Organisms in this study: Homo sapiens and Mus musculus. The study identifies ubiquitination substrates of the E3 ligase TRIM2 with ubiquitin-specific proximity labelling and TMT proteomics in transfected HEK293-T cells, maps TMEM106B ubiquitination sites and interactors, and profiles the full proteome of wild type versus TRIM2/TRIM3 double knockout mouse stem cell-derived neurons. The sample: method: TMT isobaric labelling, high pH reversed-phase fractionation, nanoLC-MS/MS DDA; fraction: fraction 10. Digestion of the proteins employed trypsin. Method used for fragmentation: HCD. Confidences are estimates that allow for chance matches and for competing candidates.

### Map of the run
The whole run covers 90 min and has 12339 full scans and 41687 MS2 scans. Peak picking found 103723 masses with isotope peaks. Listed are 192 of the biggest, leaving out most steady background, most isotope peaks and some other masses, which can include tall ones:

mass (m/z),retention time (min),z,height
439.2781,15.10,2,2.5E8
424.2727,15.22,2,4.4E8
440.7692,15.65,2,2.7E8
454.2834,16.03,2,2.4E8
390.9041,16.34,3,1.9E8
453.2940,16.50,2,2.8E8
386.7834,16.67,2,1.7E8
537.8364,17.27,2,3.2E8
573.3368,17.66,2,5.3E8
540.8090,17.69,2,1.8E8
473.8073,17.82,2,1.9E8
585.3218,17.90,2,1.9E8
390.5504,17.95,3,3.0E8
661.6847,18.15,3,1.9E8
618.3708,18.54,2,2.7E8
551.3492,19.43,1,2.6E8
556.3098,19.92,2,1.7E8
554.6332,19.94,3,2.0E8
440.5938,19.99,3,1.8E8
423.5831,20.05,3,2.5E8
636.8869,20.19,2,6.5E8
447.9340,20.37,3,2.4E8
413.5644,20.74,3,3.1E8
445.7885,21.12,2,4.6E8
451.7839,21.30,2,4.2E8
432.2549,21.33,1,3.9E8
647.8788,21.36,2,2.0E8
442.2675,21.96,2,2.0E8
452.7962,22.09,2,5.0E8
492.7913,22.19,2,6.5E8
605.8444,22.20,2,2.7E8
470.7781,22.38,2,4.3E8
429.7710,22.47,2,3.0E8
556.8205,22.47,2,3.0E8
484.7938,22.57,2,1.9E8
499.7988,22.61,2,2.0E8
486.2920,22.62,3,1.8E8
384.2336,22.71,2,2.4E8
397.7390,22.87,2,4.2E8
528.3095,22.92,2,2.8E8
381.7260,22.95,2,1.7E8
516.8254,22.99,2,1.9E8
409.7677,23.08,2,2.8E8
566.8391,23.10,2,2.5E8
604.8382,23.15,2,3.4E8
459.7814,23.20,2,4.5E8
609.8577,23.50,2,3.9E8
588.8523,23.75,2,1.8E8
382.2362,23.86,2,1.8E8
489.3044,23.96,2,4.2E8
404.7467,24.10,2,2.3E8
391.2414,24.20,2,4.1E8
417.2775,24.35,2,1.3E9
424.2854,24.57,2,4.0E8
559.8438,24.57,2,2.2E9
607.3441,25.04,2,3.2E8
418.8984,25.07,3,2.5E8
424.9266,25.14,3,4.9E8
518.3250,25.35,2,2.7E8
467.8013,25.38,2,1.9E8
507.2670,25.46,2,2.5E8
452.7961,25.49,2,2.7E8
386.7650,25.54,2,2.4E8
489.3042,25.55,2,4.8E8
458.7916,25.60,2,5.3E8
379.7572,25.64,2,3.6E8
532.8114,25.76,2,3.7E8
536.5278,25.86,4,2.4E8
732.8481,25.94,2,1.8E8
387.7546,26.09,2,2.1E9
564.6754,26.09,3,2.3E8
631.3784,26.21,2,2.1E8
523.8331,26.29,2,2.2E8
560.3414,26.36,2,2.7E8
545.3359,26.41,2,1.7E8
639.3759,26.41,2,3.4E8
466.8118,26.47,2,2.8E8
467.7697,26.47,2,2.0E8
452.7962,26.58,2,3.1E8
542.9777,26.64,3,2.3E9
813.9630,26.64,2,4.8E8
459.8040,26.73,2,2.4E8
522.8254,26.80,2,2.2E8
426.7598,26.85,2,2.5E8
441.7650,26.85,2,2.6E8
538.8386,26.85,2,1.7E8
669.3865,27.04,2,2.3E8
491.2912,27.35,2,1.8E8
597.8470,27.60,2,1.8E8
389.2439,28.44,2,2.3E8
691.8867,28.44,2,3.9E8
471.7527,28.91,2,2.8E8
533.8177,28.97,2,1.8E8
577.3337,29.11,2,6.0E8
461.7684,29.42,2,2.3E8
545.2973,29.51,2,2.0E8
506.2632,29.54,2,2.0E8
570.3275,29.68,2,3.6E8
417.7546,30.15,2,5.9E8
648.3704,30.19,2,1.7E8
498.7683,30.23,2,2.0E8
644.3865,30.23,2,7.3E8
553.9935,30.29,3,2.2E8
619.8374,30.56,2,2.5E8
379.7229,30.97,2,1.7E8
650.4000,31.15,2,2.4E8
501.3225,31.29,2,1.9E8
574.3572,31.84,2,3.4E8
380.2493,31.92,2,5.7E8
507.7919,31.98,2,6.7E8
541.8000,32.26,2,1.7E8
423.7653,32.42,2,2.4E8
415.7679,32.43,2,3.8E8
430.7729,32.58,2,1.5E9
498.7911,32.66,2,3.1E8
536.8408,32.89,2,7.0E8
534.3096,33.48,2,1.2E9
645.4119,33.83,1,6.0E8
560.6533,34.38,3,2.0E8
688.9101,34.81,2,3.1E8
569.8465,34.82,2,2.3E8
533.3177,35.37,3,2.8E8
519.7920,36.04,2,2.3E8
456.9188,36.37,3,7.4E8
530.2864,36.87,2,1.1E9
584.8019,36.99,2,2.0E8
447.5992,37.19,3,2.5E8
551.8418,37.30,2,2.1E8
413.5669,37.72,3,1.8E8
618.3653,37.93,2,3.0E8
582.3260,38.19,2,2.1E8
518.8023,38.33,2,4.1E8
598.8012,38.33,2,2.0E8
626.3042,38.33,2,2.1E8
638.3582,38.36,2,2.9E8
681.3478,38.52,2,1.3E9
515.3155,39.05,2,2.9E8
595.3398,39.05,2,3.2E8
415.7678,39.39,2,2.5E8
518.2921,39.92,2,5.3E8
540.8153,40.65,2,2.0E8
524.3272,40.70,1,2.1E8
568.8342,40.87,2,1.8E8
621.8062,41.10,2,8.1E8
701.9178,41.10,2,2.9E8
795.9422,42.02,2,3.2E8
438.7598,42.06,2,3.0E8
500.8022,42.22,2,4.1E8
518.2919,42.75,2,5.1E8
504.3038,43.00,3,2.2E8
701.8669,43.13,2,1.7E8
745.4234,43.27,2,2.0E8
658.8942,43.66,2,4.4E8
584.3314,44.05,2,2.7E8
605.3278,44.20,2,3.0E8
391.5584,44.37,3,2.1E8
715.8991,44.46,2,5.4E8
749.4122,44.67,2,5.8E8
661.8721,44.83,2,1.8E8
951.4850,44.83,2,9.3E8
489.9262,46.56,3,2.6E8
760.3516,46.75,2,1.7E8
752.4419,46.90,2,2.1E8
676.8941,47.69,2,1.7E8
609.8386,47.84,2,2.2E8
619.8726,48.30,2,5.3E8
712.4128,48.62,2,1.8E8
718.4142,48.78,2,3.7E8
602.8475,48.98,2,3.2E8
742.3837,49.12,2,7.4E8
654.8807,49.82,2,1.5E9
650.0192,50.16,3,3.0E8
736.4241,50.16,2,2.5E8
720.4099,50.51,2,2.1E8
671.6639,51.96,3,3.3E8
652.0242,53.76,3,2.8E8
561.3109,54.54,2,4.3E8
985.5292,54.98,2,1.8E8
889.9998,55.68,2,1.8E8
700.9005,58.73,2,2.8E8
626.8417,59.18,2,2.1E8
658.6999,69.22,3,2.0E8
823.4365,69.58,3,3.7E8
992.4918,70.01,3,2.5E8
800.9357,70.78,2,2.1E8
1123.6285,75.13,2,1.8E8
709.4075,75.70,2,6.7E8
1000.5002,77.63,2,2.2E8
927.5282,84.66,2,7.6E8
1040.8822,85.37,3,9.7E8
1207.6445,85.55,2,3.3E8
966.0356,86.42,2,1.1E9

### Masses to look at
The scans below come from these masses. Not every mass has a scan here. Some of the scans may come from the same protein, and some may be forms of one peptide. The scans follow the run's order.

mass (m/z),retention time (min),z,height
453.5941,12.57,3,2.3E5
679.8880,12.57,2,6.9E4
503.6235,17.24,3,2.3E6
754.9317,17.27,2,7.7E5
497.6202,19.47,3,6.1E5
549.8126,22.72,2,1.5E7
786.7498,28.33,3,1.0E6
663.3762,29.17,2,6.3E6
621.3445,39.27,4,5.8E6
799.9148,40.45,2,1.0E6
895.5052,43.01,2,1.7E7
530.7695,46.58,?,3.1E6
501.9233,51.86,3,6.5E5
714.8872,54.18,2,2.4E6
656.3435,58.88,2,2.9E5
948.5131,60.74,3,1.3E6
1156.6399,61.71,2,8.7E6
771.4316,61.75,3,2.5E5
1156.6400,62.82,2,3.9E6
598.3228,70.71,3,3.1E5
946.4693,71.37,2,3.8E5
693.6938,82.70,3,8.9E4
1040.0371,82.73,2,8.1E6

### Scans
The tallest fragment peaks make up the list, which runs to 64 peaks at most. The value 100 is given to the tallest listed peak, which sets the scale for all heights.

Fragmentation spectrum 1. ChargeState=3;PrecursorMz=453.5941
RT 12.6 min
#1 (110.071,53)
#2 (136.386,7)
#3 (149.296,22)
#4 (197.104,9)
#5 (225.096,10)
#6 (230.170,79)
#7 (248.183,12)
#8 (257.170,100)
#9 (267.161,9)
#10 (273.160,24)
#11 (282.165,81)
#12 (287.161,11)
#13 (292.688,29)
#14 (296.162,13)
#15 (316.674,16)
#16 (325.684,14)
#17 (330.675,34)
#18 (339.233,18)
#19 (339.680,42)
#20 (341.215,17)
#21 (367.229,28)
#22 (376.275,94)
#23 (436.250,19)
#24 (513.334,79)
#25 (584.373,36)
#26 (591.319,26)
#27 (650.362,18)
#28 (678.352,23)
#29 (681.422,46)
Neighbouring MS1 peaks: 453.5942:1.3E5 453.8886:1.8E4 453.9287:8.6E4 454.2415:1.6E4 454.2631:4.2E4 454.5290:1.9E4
Assignments: 376.275 (y1+ +K[+229.1629]) | 513.334 (y2+ +H) | 257.170 (y2++) | 584.373 (y3+ +A) | 292.688 (y3++) | 681.422 (y4+ +P) | 341.215 (y4++) | 367.229 (b1+ +[+229.1629]-H) | 591.319 (b3+ +SH) | 296.162 (b3++) | 678.352 (b4+ +S) | 339.680 (b4++) | 436.250 (b2-H2O+) | 287.161 (b3-H2O++) | 330.675 (b4-H2O++) | 339.233 (a1+) | 197.104 (int. SH-CO) | 225.096 (int. SH) | 110.071 (H immonium) | 230.170 (intact tag)
Sequence: [+229.1629]-HSHSPAHK[+229.1629]
Confidence in the match: secure
From: Teneurin-4 (Tenm4, Q3UHK6)

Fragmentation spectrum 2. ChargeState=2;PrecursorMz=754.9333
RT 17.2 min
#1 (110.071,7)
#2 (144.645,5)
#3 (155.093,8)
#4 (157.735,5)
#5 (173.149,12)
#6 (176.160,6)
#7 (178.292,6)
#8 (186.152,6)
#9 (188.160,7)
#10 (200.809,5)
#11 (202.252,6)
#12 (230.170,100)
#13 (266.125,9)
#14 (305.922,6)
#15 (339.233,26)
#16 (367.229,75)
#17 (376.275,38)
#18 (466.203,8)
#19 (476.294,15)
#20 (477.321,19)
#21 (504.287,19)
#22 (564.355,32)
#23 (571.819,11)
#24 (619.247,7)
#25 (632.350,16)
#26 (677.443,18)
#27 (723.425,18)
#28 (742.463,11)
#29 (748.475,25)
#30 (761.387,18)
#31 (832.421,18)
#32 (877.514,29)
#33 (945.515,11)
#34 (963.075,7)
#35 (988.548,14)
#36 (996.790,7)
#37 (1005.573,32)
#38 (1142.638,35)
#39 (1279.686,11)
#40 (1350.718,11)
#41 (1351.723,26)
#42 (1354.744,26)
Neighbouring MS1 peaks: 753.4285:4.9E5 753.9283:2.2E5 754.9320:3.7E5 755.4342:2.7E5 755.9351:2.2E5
Assignments: 376.275 (y1+ +K[+229.1629]) | 477.321 (y2+ +T) | 564.355 (y3+ +S) | 677.443 (y4+ +L) | 748.475 (y5+ +A) | 877.514 (y6+ +E) | 1005.573 (y7+ +Q) | 1142.638 (y8+ +H) | 571.819 (y8++) | 367.229 (b1+ +[+229.1629]-H) | 504.287 (b2+ +H) | 632.350 (b3+ +Q) | 761.387 (b4+ +E) | 832.421 (b5+ +A) | 945.515 (b6+ +L) | 988.548 (y7-NH3+) | 339.233 (a1+) | 476.294 (a2+) | 266.125 (int. HQ) | 466.203 (int. HQEA) | 110.071 (H immonium) | 230.170 (intact tag)
Sequence: [+229.1629]-HHQEALSTK[+229.1629]
Confidence in the match: secure
From: Myb-binding protein 1A (Mybbp1a, Q7TPV4)

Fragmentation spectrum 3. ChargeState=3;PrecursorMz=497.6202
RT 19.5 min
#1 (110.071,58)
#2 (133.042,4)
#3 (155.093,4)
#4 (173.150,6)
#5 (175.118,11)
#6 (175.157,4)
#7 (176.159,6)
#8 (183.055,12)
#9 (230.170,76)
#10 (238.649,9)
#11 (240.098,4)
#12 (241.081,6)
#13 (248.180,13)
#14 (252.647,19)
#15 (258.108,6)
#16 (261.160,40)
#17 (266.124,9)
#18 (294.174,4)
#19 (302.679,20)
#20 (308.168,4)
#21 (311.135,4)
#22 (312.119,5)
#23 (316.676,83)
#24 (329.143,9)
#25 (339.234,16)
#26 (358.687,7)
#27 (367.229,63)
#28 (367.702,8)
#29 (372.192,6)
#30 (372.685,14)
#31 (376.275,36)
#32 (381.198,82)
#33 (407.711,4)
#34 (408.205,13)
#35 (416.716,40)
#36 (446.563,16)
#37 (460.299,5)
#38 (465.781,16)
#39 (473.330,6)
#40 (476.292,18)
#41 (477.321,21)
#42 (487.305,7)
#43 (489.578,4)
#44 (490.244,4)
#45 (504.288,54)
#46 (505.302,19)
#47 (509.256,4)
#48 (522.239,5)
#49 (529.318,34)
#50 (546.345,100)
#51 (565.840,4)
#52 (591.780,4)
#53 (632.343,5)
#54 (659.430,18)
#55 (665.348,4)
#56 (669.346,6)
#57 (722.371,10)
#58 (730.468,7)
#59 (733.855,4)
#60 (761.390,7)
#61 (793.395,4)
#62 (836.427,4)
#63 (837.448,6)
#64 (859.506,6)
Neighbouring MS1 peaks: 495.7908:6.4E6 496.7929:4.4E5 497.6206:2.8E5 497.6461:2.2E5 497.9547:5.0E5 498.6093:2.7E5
Relative to scan 2, the neutral mass is about 18.01 Da lighter. The peaks in common include that scan's b1+, b2+, b3+, b4+, y1+ and y2+. Shifted by that mass: that scan's y3+ to 546.345, y4+ to 659.430, y5+ to 730.468, y6+ to 859.506.
Assignments: 376.275 (y1+ +K[+229.1629]) | 477.321 (y2+ +T) | 546.345 (y3+ +S[-18.0106]) | 659.430 (y4+ +L) | 730.468 (y5+ +A) | 859.506 (y6+ +E) | 367.229 (b1+ +[+229.1629]-H) | 504.288 (b2+ +H) | 252.647 (b2++) | 632.343 (b3+ +Q) | 316.676 (b3++) | 761.390 (b4+ +E) | 381.198 (b4++) | 416.716 (b5++ +A) | 460.299 (y2-NH3+) | 529.318 (y3-NH3+) | 372.192 (b4-H2O++) | 372.685 (b4-NH3++) | 407.711 (b5-H2O++) | 408.205 (b5-NH3++) | 339.234 (a1+) | 476.292 (a2+) | 240.098 (int. QE-H2O) | 258.108 (int. QE) | 266.124 (int. HQ) | 311.135 (int. QEA-H2O) | 329.143 (int. QEA) | 110.071 (H immonium) | 230.170 (intact tag)
Sequence: [+229.1629]-HHQEALS[-18.0106]TK[+229.1629]
Confidence in the match: probable
From: Myb-binding protein 1A (Mybbp1a, Q7TPV4)

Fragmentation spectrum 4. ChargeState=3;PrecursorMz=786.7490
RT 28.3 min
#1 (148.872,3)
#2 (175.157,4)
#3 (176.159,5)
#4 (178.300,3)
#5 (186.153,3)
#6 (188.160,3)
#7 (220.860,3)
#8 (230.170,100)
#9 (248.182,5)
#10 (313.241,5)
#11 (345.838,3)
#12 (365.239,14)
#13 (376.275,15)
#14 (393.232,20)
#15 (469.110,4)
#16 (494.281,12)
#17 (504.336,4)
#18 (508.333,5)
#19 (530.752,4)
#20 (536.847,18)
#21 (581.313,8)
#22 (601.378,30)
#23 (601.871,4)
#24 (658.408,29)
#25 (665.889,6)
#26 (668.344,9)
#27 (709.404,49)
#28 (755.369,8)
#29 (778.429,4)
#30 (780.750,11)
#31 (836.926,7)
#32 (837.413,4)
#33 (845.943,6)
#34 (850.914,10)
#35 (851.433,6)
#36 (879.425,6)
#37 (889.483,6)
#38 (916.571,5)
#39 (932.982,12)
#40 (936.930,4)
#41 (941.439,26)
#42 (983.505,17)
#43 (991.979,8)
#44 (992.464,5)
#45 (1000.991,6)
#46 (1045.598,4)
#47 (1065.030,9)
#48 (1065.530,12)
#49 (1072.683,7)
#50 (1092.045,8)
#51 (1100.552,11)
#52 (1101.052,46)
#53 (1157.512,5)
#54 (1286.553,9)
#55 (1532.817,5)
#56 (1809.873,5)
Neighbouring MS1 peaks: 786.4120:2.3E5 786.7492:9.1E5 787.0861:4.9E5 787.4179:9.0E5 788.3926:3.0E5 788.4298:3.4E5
Assignments: 376.275 (y1+ +K[+229.1629]) | 504.336 (y2+ +Q) | 601.378 (y3+ +P) | 658.408 (y4+ +G) | 508.333 (y5++ +K[+229.1629]) | 1072.683 (y6+ +G) | 536.847 (y6++) | 665.889 (y8++ +EE) | 709.404 (y9++ +S) | 1532.817 (y10+ +D) | 845.943 (y12++ +SA) | 889.483 (y13++ +S) | 932.982 (y14++ +S) | 983.505 (y15++ +T) | 393.232 (b1+ +[+229.1629]-Y) | 494.281 (b2+ +T) | 581.313 (b3+ +S) | 668.344 (b4+ +S) | 755.369 (b5+ +S) | 941.439 (b7+ +AD) | 1157.512 (b9+ +SE) | 1286.553 (b10+ +E) | 850.914 (b12++ +GK[+229.1629]) | 879.425 (b13++ +G) | 991.979 (b15++ +PQ) | 365.239 (a1+) | 780.750 (parent-H2O+++) | 230.170 (intact tag)
Sequence: [+229.1629]-YTSSSADSEEGK[+229.1629]GPQK[+229.1629]
Confidence in the match: secure
From: Teneurin-4 (Tenm4, Q3UHK6)

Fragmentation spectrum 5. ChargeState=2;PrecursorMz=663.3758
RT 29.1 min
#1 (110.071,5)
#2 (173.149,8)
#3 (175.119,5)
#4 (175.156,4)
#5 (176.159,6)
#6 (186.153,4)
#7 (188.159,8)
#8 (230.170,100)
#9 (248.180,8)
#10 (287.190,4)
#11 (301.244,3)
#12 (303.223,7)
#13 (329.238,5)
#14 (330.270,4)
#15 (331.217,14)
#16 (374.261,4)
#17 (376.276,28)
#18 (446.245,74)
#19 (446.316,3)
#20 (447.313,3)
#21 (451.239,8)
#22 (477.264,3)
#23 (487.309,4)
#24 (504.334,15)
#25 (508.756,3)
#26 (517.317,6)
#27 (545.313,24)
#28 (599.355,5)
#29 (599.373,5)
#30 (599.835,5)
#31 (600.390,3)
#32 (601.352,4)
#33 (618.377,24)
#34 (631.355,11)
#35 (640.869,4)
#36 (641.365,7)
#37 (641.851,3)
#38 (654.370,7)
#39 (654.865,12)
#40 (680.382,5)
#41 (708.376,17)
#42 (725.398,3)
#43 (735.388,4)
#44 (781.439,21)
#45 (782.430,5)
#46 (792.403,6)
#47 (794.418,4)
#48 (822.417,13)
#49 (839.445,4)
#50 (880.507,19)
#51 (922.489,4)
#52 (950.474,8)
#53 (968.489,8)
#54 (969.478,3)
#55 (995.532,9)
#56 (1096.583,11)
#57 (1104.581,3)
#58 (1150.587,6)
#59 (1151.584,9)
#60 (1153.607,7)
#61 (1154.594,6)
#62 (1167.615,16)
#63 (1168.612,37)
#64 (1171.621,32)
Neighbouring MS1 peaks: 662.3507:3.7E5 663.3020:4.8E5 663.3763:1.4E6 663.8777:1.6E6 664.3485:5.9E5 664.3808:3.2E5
Assignments: 376.276 (y1+ +K[+229.1629]) | 504.334 (y2+ +Q) | 618.377 (y3+ +N) | 781.439 (y4+ +Y) | 880.507 (y5+ +V) | 995.532 (y6+ +D) | 331.217 (b1+ +[+229.1629]-T) | 446.245 (b2+ +D) | 545.313 (b3+ +V) | 708.376 (b4+ +Y) | 822.417 (b5+ +N) | 950.474 (b6+ +Q) | 487.309 (y2-NH3+) | 601.352 (y3-NH3+) | 303.223 (a1+) | 517.317 (a3+) | 680.382 (a4+) | 794.418 (a5+) | 654.370 (parent-H2O++) | 654.865 (parent-NH3++) | 230.170 (intact tag)
Sequence: [+229.1629]-TDVYNQK[+229.1629]
Confidence in the match: secure
From: Teneurin-4 (Tenm4, Q3UHK6)

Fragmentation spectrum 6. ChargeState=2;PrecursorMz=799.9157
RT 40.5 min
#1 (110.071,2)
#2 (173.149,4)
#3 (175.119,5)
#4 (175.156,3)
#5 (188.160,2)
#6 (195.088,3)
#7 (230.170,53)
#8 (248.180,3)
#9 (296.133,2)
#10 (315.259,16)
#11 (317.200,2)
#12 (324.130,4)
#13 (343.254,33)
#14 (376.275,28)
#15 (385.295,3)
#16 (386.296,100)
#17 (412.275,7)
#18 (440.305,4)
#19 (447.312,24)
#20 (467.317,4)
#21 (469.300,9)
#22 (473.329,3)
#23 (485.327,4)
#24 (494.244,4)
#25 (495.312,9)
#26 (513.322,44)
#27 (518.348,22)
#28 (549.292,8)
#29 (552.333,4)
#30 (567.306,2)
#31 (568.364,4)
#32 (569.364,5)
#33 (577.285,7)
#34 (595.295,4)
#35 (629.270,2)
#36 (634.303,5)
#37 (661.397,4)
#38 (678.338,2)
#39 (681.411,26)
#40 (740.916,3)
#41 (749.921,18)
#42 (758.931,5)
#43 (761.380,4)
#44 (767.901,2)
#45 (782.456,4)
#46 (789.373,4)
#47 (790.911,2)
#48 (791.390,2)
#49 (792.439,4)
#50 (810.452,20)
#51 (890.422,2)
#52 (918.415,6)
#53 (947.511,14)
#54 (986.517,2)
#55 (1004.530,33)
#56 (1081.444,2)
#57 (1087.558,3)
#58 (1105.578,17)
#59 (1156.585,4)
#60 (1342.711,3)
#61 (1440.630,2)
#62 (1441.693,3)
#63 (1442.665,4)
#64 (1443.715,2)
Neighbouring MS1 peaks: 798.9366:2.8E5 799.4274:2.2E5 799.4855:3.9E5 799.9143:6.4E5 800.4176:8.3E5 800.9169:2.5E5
Assignments: 376.275 (y1+ +K[+229.1629]) | 447.312 (y2+ +A) | 518.348 (y3+ +A) | 681.411 (y4+ +Y) | 810.452 (y5+ +E) | 947.511 (y6+ +H) | 1004.530 (y7+ +G) | 1105.578 (y8+ +T) | 343.254 (b1+ +[+229.1629]-L) | 494.244 (b2+ +C[+47.9847]) | 595.295 (b3+ +T) | 789.373 (b5+ +GH) | 918.415 (b6+ +E) | 792.439 (y5-H2O+) | 986.517 (y7-H2O+) | 577.285 (b3-H2O+) | 634.303 (b4-H2O+) | 315.259 (a1+) | 761.380 (a5+) | 890.422 (a6+) | 790.911 (parent-H2O++) | 195.088 (int. GH) | 296.133 (int. TGH) | 324.130 (int. GHE) | 110.071 (H immonium) | 230.170 (intact tag)
Sequence: [+229.1629]-LC[+47.9847]TGHEYAAK[+229.1629]
Confidence in the match: probable
From: Calcium/calmodulin-dependent protein kinase type II subunit beta (Camk2b, P28652)

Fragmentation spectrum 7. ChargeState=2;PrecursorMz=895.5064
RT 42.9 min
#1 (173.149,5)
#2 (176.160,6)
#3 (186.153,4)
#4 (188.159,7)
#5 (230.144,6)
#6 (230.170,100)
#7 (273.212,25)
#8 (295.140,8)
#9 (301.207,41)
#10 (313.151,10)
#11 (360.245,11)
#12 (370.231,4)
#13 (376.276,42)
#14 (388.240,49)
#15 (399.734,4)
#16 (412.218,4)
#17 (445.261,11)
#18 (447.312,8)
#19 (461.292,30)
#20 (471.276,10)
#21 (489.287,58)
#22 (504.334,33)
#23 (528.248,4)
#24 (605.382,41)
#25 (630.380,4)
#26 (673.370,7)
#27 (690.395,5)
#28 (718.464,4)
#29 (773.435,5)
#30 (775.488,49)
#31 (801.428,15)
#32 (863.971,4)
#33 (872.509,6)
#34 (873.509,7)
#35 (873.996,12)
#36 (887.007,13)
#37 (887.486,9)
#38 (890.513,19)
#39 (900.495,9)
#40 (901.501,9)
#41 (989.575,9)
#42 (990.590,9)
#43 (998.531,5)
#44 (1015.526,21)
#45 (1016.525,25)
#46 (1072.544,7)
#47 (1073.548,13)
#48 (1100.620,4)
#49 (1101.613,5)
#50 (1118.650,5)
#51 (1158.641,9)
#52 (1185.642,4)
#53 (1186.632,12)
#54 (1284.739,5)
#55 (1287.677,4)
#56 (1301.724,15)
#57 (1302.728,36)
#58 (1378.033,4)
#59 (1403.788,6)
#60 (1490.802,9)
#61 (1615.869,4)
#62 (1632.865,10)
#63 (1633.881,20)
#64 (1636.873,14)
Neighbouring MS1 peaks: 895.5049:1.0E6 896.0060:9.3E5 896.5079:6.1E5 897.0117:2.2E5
Assignments: 376.276 (y1+ +K[+229.1629]) | 447.312 (y2+ +A) | 504.334 (y3+ +G) | 605.382 (y4+ +T) | 718.464 (y5+ +I) | 775.488 (y6+ +G) | 890.513 (y7+ +N[+0.9840]) | 989.575 (y8+ +V) | 1301.724 (y11+ +PSQ) | 301.207 (b1+ +[+229.1629]-A) | 388.240 (b2+ +S) | 489.287 (b3+ +T) | 673.370 (b5+ +PS) | 801.428 (b6+ +Q) | 900.495 (b7+ +V) | 1015.526 (b8+ +N[+0.9840]) | 1072.544 (b9+ +G) | 872.509 (y7-H2O+) | 1100.620 (y9-NH3+) | 370.231 (b2-H2O+) | 471.276 (b3-H2O+) | 273.212 (a1+) | 360.245 (a2+) | 461.292 (a3+) | 773.435 (a6+) | 295.140 (int. PSQ-H2O) | 313.151 (int. PSQ) | 412.218 (int. PSQV) | 230.170 (intact tag) | 873.509 (y7-H2O+ 13C) | 901.501 (b7+ 13C) | 1016.525 (b8+ 13C)
Sequence: [+229.1629]-ASTPSQVN[+0.9840]GITGAK[+229.1629]
Confidence in the match: secure
From: Myb-binding protein 1A (Mybbp1a, Q7TPV4)

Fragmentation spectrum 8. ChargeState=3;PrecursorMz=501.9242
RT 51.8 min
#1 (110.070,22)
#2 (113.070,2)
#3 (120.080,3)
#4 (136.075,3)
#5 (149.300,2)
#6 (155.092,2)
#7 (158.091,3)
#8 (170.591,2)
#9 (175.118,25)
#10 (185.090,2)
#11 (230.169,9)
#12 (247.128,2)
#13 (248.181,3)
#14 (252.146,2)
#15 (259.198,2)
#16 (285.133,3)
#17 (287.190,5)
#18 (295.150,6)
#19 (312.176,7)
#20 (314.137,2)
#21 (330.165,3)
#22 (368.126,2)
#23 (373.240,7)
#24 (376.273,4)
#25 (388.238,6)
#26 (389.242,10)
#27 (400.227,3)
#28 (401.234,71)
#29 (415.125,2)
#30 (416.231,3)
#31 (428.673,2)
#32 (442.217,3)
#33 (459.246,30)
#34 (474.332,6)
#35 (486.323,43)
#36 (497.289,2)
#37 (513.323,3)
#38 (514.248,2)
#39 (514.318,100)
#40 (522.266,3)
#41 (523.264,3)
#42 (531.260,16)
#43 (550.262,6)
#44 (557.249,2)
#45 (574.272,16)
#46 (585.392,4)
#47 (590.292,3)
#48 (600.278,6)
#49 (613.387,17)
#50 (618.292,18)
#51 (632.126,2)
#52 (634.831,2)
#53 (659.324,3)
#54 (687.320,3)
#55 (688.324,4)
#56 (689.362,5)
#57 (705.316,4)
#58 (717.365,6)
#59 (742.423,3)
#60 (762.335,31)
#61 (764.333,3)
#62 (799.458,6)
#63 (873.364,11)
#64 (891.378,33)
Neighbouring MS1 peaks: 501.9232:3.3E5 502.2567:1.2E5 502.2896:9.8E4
Assignments: 175.118 (y1+ +R) | 312.176 (y2+ +H) | 459.246 (y3+ +F) | 574.272 (y4+ +D) | 705.316 (y5+ +M) | 762.335 (y6+ +G) | 891.378 (y7+ +E) | 287.190 (b1+ +[+229.1629]-G) | 401.234 (b2+ +N) | 514.318 (b3+ +L) | 613.387 (b4+ +V) | 742.423 (b5+ +E) | 799.458 (b6+ +G) | 158.091 (y1-NH3+) | 295.150 (y2-NH3+) | 442.217 (y3-NH3+) | 557.249 (y4-NH3+) | 873.364 (y7-H2O+) | 600.278 (y10-H2O++) | 497.289 (b3-NH3+) | 259.198 (a1+) | 373.240 (a2+) | 486.323 (a3+) | 585.392 (a4+) | 285.133 (int. FH) | 110.070 (H immonium) | 120.080 (F immonium) | 230.169 (intact tag)
Sequence: [+229.1629]-GNLVEGMDFHR
Confidence in the match: secure
From: Calcium/calmodulin-dependent protein kinase type II subunit beta (Camk2b, P28652) (or a close relative)

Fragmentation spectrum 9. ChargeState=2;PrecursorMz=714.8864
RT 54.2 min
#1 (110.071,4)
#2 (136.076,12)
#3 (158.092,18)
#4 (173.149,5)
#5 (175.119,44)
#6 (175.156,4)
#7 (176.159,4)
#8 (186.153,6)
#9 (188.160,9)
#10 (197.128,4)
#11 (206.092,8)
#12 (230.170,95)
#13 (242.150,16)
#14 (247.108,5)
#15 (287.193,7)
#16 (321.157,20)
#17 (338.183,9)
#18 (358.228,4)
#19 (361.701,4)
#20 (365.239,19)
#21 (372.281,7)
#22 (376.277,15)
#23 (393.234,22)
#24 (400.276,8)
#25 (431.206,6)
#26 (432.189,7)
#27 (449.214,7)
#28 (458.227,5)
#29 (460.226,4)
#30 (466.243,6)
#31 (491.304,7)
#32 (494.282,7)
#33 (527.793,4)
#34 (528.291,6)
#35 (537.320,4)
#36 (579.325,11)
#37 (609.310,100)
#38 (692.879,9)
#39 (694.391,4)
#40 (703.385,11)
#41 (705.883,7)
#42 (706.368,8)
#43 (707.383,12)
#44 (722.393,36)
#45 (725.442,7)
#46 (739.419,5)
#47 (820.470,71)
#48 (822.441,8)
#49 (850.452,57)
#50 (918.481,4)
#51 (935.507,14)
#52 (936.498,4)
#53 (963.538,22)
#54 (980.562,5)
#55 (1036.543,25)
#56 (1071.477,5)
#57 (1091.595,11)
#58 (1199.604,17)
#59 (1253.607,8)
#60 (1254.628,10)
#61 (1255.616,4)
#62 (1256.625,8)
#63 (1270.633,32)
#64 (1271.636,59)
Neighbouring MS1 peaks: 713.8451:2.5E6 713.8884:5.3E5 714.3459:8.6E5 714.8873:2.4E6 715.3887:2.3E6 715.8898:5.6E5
Assignments: 175.119 (y1+ +R) | 338.183 (y2+ +Y) | 466.243 (y3+ +Q) | 579.325 (y4+ +L) | 707.383 (y5+ +Q) | 820.470 (y6+ +I) | 1036.543 (y8+ +TD) | 393.234 (b1+ +[+229.1629]-Y) | 494.282 (b2+ +T) | 609.310 (b3+ +D) | 722.393 (b4+ +I) | 850.452 (b5+ +Q) | 963.538 (b6+ +L) | 1091.595 (b7+ +Q) | 158.092 (y1-NH3+) | 321.157 (y2-NH3+) | 449.214 (y3-NH3+) | 365.239 (a1+) | 705.883 (parent-H2O++) | 242.150 (int. IQ) | 458.227 (int. TDIQ) | 136.076 (Y immonium) | 230.170 (intact tag)
Sequence: [+229.1629]-YTDIQLQYR
Confidence in the match: secure
From: Teneurin-4 (Tenm4, Q3UHK6)

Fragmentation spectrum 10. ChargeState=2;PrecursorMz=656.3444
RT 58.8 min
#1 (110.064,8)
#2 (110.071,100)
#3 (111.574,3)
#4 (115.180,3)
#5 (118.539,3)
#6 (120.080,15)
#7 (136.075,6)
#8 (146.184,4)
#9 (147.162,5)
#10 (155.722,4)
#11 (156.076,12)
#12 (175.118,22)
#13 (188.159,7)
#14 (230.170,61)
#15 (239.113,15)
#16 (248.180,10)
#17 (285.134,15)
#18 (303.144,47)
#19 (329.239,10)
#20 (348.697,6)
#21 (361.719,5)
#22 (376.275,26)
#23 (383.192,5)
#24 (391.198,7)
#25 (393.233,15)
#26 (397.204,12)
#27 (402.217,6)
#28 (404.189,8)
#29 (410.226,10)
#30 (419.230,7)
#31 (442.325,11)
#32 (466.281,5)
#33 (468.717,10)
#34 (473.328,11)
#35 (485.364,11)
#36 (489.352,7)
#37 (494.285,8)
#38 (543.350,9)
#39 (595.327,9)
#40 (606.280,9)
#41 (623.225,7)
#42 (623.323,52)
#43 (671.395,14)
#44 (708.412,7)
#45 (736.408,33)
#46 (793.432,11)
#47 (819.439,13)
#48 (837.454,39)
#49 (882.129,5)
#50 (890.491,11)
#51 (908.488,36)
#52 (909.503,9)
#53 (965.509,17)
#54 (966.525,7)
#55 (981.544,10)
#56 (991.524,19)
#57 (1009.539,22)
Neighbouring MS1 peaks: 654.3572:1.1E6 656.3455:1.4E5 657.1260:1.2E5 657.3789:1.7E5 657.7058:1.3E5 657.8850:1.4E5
Assignments: 303.144 (y2+ +HF) | 404.189 (y3+ +T) | 393.233 (b1+ +[+229.1629]-Y) | 494.285 (b2+ +T) | 623.323 (b3+ +E) | 736.408 (b4+ +I) | 837.454 (b5+ +T) | 908.488 (b6+ +A) | 1009.539 (b7+ +T) | 285.134 (y2-H2O+) | 819.439 (b5-H2O+) | 991.524 (b7-H2O+) | 466.281 (a2+) | 595.327 (a3+) | 708.412 (a4+) | 981.544 (a7+) | 239.113 (int. TH) | 110.071 (H immonium) | 120.080 (F immonium) | 136.075 (Y immonium) | 230.170 (intact tag)
Sequence: [+229.1629]-YTEITATHF
Confidence in the match: secure
From: Glycogen debranching enzyme (Agl, F8VPN4)

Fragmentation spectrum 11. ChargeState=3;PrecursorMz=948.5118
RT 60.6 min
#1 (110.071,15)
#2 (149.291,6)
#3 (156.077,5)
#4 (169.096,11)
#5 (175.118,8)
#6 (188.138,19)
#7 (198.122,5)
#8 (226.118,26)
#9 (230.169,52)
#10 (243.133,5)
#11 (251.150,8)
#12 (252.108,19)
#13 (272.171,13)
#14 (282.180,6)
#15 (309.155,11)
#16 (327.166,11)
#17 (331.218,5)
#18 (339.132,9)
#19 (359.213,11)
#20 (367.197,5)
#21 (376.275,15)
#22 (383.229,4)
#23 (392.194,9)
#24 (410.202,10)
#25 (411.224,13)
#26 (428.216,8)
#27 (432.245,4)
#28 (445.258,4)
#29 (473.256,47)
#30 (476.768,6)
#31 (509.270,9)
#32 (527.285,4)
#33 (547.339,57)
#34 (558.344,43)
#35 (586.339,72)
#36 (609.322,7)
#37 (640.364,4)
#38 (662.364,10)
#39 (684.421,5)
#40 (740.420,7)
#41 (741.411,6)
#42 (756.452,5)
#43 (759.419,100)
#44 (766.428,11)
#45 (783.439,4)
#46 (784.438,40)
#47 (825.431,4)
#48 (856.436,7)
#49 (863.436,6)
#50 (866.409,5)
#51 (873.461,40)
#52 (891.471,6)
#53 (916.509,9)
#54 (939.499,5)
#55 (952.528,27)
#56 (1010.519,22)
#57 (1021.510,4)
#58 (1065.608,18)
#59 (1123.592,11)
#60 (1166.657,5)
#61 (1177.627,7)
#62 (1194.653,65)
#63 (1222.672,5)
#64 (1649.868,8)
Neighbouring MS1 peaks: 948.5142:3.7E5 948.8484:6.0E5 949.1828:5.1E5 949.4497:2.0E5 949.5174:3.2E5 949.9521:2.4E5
Assignments: 376.275 (y1+ +K[+229.1629]) | 547.339 (y3+ +GN) | 662.364 (y4+ +D) | 759.419 (y5+ +P) | 873.461 (y6+ +N) | 1010.519 (y7+ +H) | 1222.672 (y9+ +VI) | 1649.868 (y13+) | 359.213 (b1+ +[+229.1629]-E) | 473.256 (b2+ +N) | 586.339 (b3+ +I) | 784.438 (b5+ +PT) | 952.528 (b7+ +PA) | 1065.608 (b8+ +L) | 1194.653 (b9+ +E) | 741.411 (y5-H2O+) | 856.436 (y6-NH3+) | 766.428 (b5-H2O+) | 331.218 (a1+) | 445.258 (a2+) | 558.344 (a3+) | 1166.657 (a9+) | 169.096 (int. PA) | 198.122 (int. PQ-CO) | 226.118 (int. PQ) | 243.133 (int. LE) | 251.150 (int. IH) | 252.108 (int. HN) | 282.180 (int. PAL) | 309.155 (int. PQT-H2O) | 327.166 (int. PQT) | 367.197 (int. PTPA) | 383.229 (int. TPAL) | 411.224 (int. PALE) | 428.216 (int. PQTT) | 527.285 (int. PQTTV) | 609.322 (int. PTPALE) | 640.364 (int. PQTTVI) | 110.071 (H immonium) | 230.169 (intact tag)
Sequence: [+229.1629]-ENIPTPALEPQTTVIHNPDGNK[+229.1629]
Confidence in the match: secure
From: a variant or close relative of Calcium/calmodulin-dependent protein kinase type II subunit beta (Camk2b, P28652)

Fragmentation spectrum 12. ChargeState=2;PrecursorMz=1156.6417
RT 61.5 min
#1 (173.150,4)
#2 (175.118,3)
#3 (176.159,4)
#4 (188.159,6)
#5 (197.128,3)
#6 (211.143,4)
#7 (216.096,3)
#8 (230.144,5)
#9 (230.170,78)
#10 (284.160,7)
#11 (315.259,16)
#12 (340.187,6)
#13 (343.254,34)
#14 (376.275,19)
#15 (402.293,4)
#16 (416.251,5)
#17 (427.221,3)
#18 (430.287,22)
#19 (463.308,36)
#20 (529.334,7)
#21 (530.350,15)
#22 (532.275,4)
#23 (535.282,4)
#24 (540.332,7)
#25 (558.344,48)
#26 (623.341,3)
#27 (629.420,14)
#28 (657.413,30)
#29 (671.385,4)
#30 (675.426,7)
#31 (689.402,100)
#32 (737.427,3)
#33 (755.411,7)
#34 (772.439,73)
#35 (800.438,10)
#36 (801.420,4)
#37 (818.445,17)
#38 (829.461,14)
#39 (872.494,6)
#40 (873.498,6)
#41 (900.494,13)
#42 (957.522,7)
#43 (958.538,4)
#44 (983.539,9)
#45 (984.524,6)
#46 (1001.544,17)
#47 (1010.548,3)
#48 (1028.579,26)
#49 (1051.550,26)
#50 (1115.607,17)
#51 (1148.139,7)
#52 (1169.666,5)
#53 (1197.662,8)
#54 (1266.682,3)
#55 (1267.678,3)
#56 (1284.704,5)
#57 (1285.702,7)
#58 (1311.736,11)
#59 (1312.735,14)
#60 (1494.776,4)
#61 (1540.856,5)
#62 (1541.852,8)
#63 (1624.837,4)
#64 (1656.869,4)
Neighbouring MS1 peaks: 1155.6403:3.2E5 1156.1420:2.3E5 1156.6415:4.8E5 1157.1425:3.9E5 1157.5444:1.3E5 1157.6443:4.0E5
Assignments: 376.275 (y1+ +K[+229.1629]) | 463.308 (y2+ +S) | 689.402 (y4+ +PE) | 818.445 (y5+ +E) | 1028.579 (y7+ +PI) | 1115.607 (y8+ +S) | 1311.736 (y10+ +PV) | 343.254 (b1+ +[+229.1629]-L) | 430.287 (b2+ +S) | 558.344 (b3+ +Q) | 657.413 (b4+ +V) | 772.439 (b5+ +N[+0.9840]) | 829.461 (b6+ +G) | 900.494 (b7+ +A) | 1001.544 (b8+ +T) | 1197.662 (b10+ +PV) | 1284.704 (b11+ +S) | 671.385 (y4-H2O+) | 800.438 (y5-H2O+) | 801.420 (y5-NH3+) | 540.332 (b3-H2O+) | 755.411 (b5-NH3+) | 983.539 (b8-H2O+) | 984.524 (b8-NH3+) | 1266.682 (b11-H2O+) | 1267.678 (b11-NH3+) | 315.259 (a1+) | 402.293 (a2+) | 530.350 (a3+) | 629.420 (a4+) | 1169.666 (a10+) | 197.128 (int. PV) | 211.143 (int. PI) | 216.096 (int. SQ) | 284.160 (int. PVS) | 340.187 (int. PIE) | 427.221 (int. SPIE) | 623.341 (int. PVSPIE) | 230.170 (intact tag) | 1285.702 (b11+ 13C) | 1312.735 (y10+ 13C)
Sequence: [+229.1629]-LSQVN[+0.9840]GATPVSPIEPESK[+229.1629]
Confidence in the match: secure
From: Myb-binding protein 1A (Mybbp1a, Q7TPV4)

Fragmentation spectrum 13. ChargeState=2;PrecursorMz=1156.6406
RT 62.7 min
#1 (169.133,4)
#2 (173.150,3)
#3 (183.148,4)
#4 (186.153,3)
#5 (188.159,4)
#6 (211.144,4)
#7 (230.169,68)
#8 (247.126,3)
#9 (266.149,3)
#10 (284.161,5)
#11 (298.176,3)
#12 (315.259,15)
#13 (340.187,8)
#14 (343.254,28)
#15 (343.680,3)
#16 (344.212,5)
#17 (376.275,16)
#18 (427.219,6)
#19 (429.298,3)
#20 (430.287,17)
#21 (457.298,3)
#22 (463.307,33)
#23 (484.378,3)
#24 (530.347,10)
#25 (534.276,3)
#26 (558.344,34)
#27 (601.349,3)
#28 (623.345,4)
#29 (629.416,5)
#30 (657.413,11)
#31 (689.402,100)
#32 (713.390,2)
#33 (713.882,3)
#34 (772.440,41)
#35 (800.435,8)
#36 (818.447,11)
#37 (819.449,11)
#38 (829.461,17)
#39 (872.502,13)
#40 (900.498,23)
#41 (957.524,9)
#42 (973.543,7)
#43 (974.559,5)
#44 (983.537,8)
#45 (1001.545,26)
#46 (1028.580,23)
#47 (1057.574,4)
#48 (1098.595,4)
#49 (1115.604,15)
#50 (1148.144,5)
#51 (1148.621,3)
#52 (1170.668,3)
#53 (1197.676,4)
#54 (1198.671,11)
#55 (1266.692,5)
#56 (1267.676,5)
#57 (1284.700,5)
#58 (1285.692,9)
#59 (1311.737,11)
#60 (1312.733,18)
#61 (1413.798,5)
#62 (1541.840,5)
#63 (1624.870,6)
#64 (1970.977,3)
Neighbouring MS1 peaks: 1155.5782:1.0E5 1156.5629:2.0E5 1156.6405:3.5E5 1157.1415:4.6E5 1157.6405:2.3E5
The same precursor as scan 12. Recurring here: scan 12's b11+, y1+, y2+, y4+, y5+, y7+, y8+ and y10+.
Assignments: 376.275 (y1+ +K[+229.1629]) | 463.307 (y2+ +S) | 689.402 (y4+ +PE) | 818.447 (y5+ +E) | 1028.580 (y7+ +PI) | 1115.604 (y8+ +S) | 1311.737 (y10+ +PV) | 343.254 (b1+ +[+229.1629]-L) | 430.287 (b2+ +S) | 558.344 (b3+ +Q) | 657.413 (b4+ +V) | 772.440 (b5+ +N[+0.9840]) | 829.461 (b6+ +G) | 900.498 (b7+ +A) | 1001.545 (b8+ +T) | 1098.595 (b9+ +P) | 1197.676 (b10+ +V) | 1284.700 (b11+ +S) | 800.435 (y5-H2O+) | 983.537 (b8-H2O+) | 1266.692 (b11-H2O+) | 1267.676 (b11-NH3+) | 315.259 (a1+) | 530.347 (a3+) | 629.416 (a4+) | 872.502 (a7+) | 183.148 (int. PI-CO) | 211.144 (int. PI) | 266.149 (int. PVS-H2O) | 284.161 (int. PVS) | 298.176 (int. TPV) | 340.187 (int. PIE) | 427.219 (int. SPIE) | 230.169 (intact tag) | 819.449 (y5+ 13C)
Sequence: [+229.1629]-LSQVN[+0.9840]GATPVSPIEPESK[+229.1629]
Confidence in the match: secure
From: Myb-binding protein 1A (Mybbp1a, Q7TPV4)

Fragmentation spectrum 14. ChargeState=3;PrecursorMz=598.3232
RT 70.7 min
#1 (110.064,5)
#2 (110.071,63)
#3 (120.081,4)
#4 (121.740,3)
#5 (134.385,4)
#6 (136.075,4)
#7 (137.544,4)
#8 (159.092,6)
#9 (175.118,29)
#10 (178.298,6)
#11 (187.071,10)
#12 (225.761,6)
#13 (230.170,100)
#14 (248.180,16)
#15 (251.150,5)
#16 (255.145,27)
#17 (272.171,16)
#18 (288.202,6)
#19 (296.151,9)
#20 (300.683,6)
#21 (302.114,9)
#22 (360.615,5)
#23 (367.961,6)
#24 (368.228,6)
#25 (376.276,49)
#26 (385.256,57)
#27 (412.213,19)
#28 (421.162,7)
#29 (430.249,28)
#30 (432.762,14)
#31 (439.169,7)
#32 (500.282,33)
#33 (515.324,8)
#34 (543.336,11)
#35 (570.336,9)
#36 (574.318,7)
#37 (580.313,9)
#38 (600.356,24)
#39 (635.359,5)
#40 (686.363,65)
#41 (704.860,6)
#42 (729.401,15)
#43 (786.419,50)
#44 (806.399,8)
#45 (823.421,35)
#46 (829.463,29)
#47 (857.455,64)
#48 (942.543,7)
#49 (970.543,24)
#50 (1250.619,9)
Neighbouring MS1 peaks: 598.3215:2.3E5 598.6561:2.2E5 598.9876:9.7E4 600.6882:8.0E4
Assignments: 175.118 (y1+ +R) | 272.171 (y2+ +P) | 385.256 (y3+ +L) | 500.282 (y4+ +D) | 686.363 (y5+ +W) | 823.421 (y6+ +H) | 412.213 (y6++) | 1250.619 (y11+) | 430.249 (b2+ +[+229.1629]-AE) | 543.336 (b3+ +L) | 600.356 (b4+ +G) | 729.401 (b5+ +E) | 786.419 (b6+ +G) | 857.455 (b7+ +A) | 970.543 (b8+ +L) | 704.860 (b11++ +HWD) | 255.145 (y2-NH3+) | 368.228 (y3-NH3+) | 806.399 (y6-NH3+) | 829.463 (a7+) | 942.543 (a8+) | 187.071 (int. GE) | 251.150 (int. LH) | 302.114 (int. WD) | 439.169 (int. HWD) | 110.071 (H immonium) | 159.092 (W immonium) | 230.170 (intact tag)
Sequence: [+229.1629]-AELGEGALHWDLPR
Confidence in the match: secure
From: AP-4 complex subunit mu-1 (Ap4m1, Q9JKC7)

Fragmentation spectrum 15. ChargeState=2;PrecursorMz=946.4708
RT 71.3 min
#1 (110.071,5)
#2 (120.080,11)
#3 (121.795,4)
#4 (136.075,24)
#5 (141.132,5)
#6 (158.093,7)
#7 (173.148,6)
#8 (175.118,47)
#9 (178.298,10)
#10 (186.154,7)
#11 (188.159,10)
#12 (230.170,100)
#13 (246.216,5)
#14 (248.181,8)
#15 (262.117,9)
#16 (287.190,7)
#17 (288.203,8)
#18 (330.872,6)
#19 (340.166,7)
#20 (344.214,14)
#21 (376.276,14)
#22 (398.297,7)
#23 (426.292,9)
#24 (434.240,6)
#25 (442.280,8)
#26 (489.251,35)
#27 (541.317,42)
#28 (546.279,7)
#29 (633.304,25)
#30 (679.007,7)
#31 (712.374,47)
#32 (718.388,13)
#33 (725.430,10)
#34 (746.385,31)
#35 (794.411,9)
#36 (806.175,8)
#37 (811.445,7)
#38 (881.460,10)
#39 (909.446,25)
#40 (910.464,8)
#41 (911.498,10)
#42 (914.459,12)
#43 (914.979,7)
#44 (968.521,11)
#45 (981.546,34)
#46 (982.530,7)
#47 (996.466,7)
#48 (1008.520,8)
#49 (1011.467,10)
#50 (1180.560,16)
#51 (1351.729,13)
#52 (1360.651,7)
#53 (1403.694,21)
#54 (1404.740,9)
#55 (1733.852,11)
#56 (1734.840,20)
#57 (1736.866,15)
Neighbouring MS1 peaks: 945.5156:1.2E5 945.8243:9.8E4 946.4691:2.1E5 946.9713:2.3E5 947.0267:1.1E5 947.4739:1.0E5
Assignments: 175.118 (y1+ +R) | 288.203 (y2+ +I) | 712.374 (y5+ +FNY) | 1403.694 (y12+) | 287.190 (b1+ +[+229.1629]-G) | 489.251 (b3+ +SD) | 546.279 (b4+ +G) | 633.304 (b5+ +S) | 746.385 (b6+ +L) | 909.446 (b7+ +Y) | 1008.520 (b8+ +V) | 1180.560 (b10+ +GD) | 158.093 (y1-NH3+) | 434.240 (y3-NH3+) | 718.388 (a6+) | 881.460 (a7+) | 120.080 (F immonium) | 136.075 (Y immonium) | 230.170 (intact tag)
Sequence: [+229.1629]-GSDGSLYVGDFNYIR
Confidence in the match: secure
From: Teneurin-4 (Tenm4, Q3UHK6)

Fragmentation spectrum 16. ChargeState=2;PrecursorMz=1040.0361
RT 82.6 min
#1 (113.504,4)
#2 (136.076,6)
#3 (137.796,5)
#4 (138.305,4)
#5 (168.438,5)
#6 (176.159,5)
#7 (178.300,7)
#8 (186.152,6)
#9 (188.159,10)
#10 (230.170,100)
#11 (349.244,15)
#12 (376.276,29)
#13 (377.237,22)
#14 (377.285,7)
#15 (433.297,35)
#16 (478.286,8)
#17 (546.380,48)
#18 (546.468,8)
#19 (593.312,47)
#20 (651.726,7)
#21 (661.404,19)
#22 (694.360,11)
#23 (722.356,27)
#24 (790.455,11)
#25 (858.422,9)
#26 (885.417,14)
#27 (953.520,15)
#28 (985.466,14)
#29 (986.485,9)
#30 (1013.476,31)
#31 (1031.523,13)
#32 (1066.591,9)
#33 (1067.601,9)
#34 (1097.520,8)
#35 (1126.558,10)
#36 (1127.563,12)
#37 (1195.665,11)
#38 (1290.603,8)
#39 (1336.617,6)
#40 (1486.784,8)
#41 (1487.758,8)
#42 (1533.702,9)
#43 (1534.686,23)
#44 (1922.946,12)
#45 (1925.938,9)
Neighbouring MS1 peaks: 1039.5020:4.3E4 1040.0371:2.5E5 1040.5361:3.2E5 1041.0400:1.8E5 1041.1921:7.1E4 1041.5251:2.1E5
Assignments: 376.276 (y1+ +K[+229.1629]) | 433.297 (y2+ +G) | 546.380 (y3+ +I) | 661.404 (y4+ +D) | 790.455 (y5+ +E) | 953.520 (y6+ +Y) | 1066.591 (y7+ +L) | 1486.784 (y10+ +EYQ) | 377.237 (b1+ +[+229.1629]-F) | 478.286 (b2+ +T) | 593.312 (b3+ +D) | 722.356 (b4+ +E) | 885.417 (b5+ +Y) | 1013.476 (b6+ +Q) | 1126.558 (b7+ +L) | 1533.702 (b10+ +YED) | 349.244 (a1+) | 694.360 (a4+) | 1031.523 (parent-NH3++) | 136.076 (Y immonium) | 230.170 (intact tag) | 1067.601 (y7+ 13C) | 1127.563 (b7+ 13C)
Sequence: [+229.1629]-FTDEYQLYEDIGK[+229.1629]
Confidence in the match: secure
From: Calcium/calmodulin-dependent protein kinase type II subunit beta (Camk2b, P28652)

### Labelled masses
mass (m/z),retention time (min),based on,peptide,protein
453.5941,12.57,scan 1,[+229.1629]-HSHSPAHK[+229.1629],Tenm4
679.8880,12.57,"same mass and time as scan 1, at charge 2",[+229.1629]-HSHSPAHK[+229.1629],Tenm4
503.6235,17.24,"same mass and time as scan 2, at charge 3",[+229.1629]-HHQEALSTK[+229.1629],Mybbp1a
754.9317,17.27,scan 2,[+229.1629]-HHQEALSTK[+229.1629],Mybbp1a
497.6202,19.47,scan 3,[+229.1629]-HHQEALS[-18.0106]TK[+229.1629],Mybbp1a
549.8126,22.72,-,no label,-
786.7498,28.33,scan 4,[+229.1629]-YTSSSADSEEGK[+229.1629]GPQK[+229.1629],Tenm4
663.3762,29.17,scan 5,[+229.1629]-TDVYNQK[+229.1629],Tenm4
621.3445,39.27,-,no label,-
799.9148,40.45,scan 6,[+229.1629]-LC[+47.9847]TGHEYAAK[+229.1629],Camk2b
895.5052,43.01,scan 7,[+229.1629]-ASTPSQVN[+0.9840]GITGAK[+229.1629],Mybbp1a
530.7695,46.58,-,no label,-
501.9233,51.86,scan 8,[+229.1629]-GNLVEGMDFHR,Camk2b (or a close relative)
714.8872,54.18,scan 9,[+229.1629]-YTDIQLQYR,Tenm4
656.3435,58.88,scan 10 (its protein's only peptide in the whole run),[+229.1629]-YTEITATHF,Agl (rests on one peptide)
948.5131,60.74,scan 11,[+229.1629]-ENIPTPALEPQTTVIHNPDGNK[+229.1629],a variant or close relative of Camk2b
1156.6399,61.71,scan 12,[+229.1629]-LSQVN[+0.9840]GATPVSPIEPESK[+229.1629],Mybbp1a
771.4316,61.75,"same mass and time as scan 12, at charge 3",[+229.1629]-LSQVN[+0.9840]GATPVSPIEPESK[+229.1629],Mybbp1a
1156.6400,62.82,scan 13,[+229.1629]-LSQVN[+0.9840]GATPVSPIEPESK[+229.1629],Mybbp1a
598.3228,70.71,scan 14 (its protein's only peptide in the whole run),[+229.1629]-AELGEGALHWDLPR,Ap4m1 (rests on one peptide)
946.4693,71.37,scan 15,[+229.1629]-GSDGSLYVGDFNYIR,Tenm4
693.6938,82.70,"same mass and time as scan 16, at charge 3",[+229.1629]-FTDEYQLYEDIGK[+229.1629],Camk2b
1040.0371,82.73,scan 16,[+229.1629]-FTDEYQLYEDIGK[+229.1629],Camk2b

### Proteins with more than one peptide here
- Scans 1, 4, 5, 9 and 15: 5 peptides of Teneurin-4 (Tenm4, Q3UHK6). These scans cover residues 22-37, 1123-1129, 1240-1254, 1275-1282 and 2665-2673 of its 2771 residues.
- Scans 2, 3, 7, 12 and 13: 3 peptides of Myb-binding protein 1A (Mybbp1a, Q7TPV4). These scans cover residues 1230-1243, 1270-1287 and 1289-1297 of its 1344 residues.
- Scans 6, 8, 11 and 16: 4 peptides of Calcium/calmodulin-dependent protein kinase type II subunit beta (Camk2b, P28652) or of its close relatives.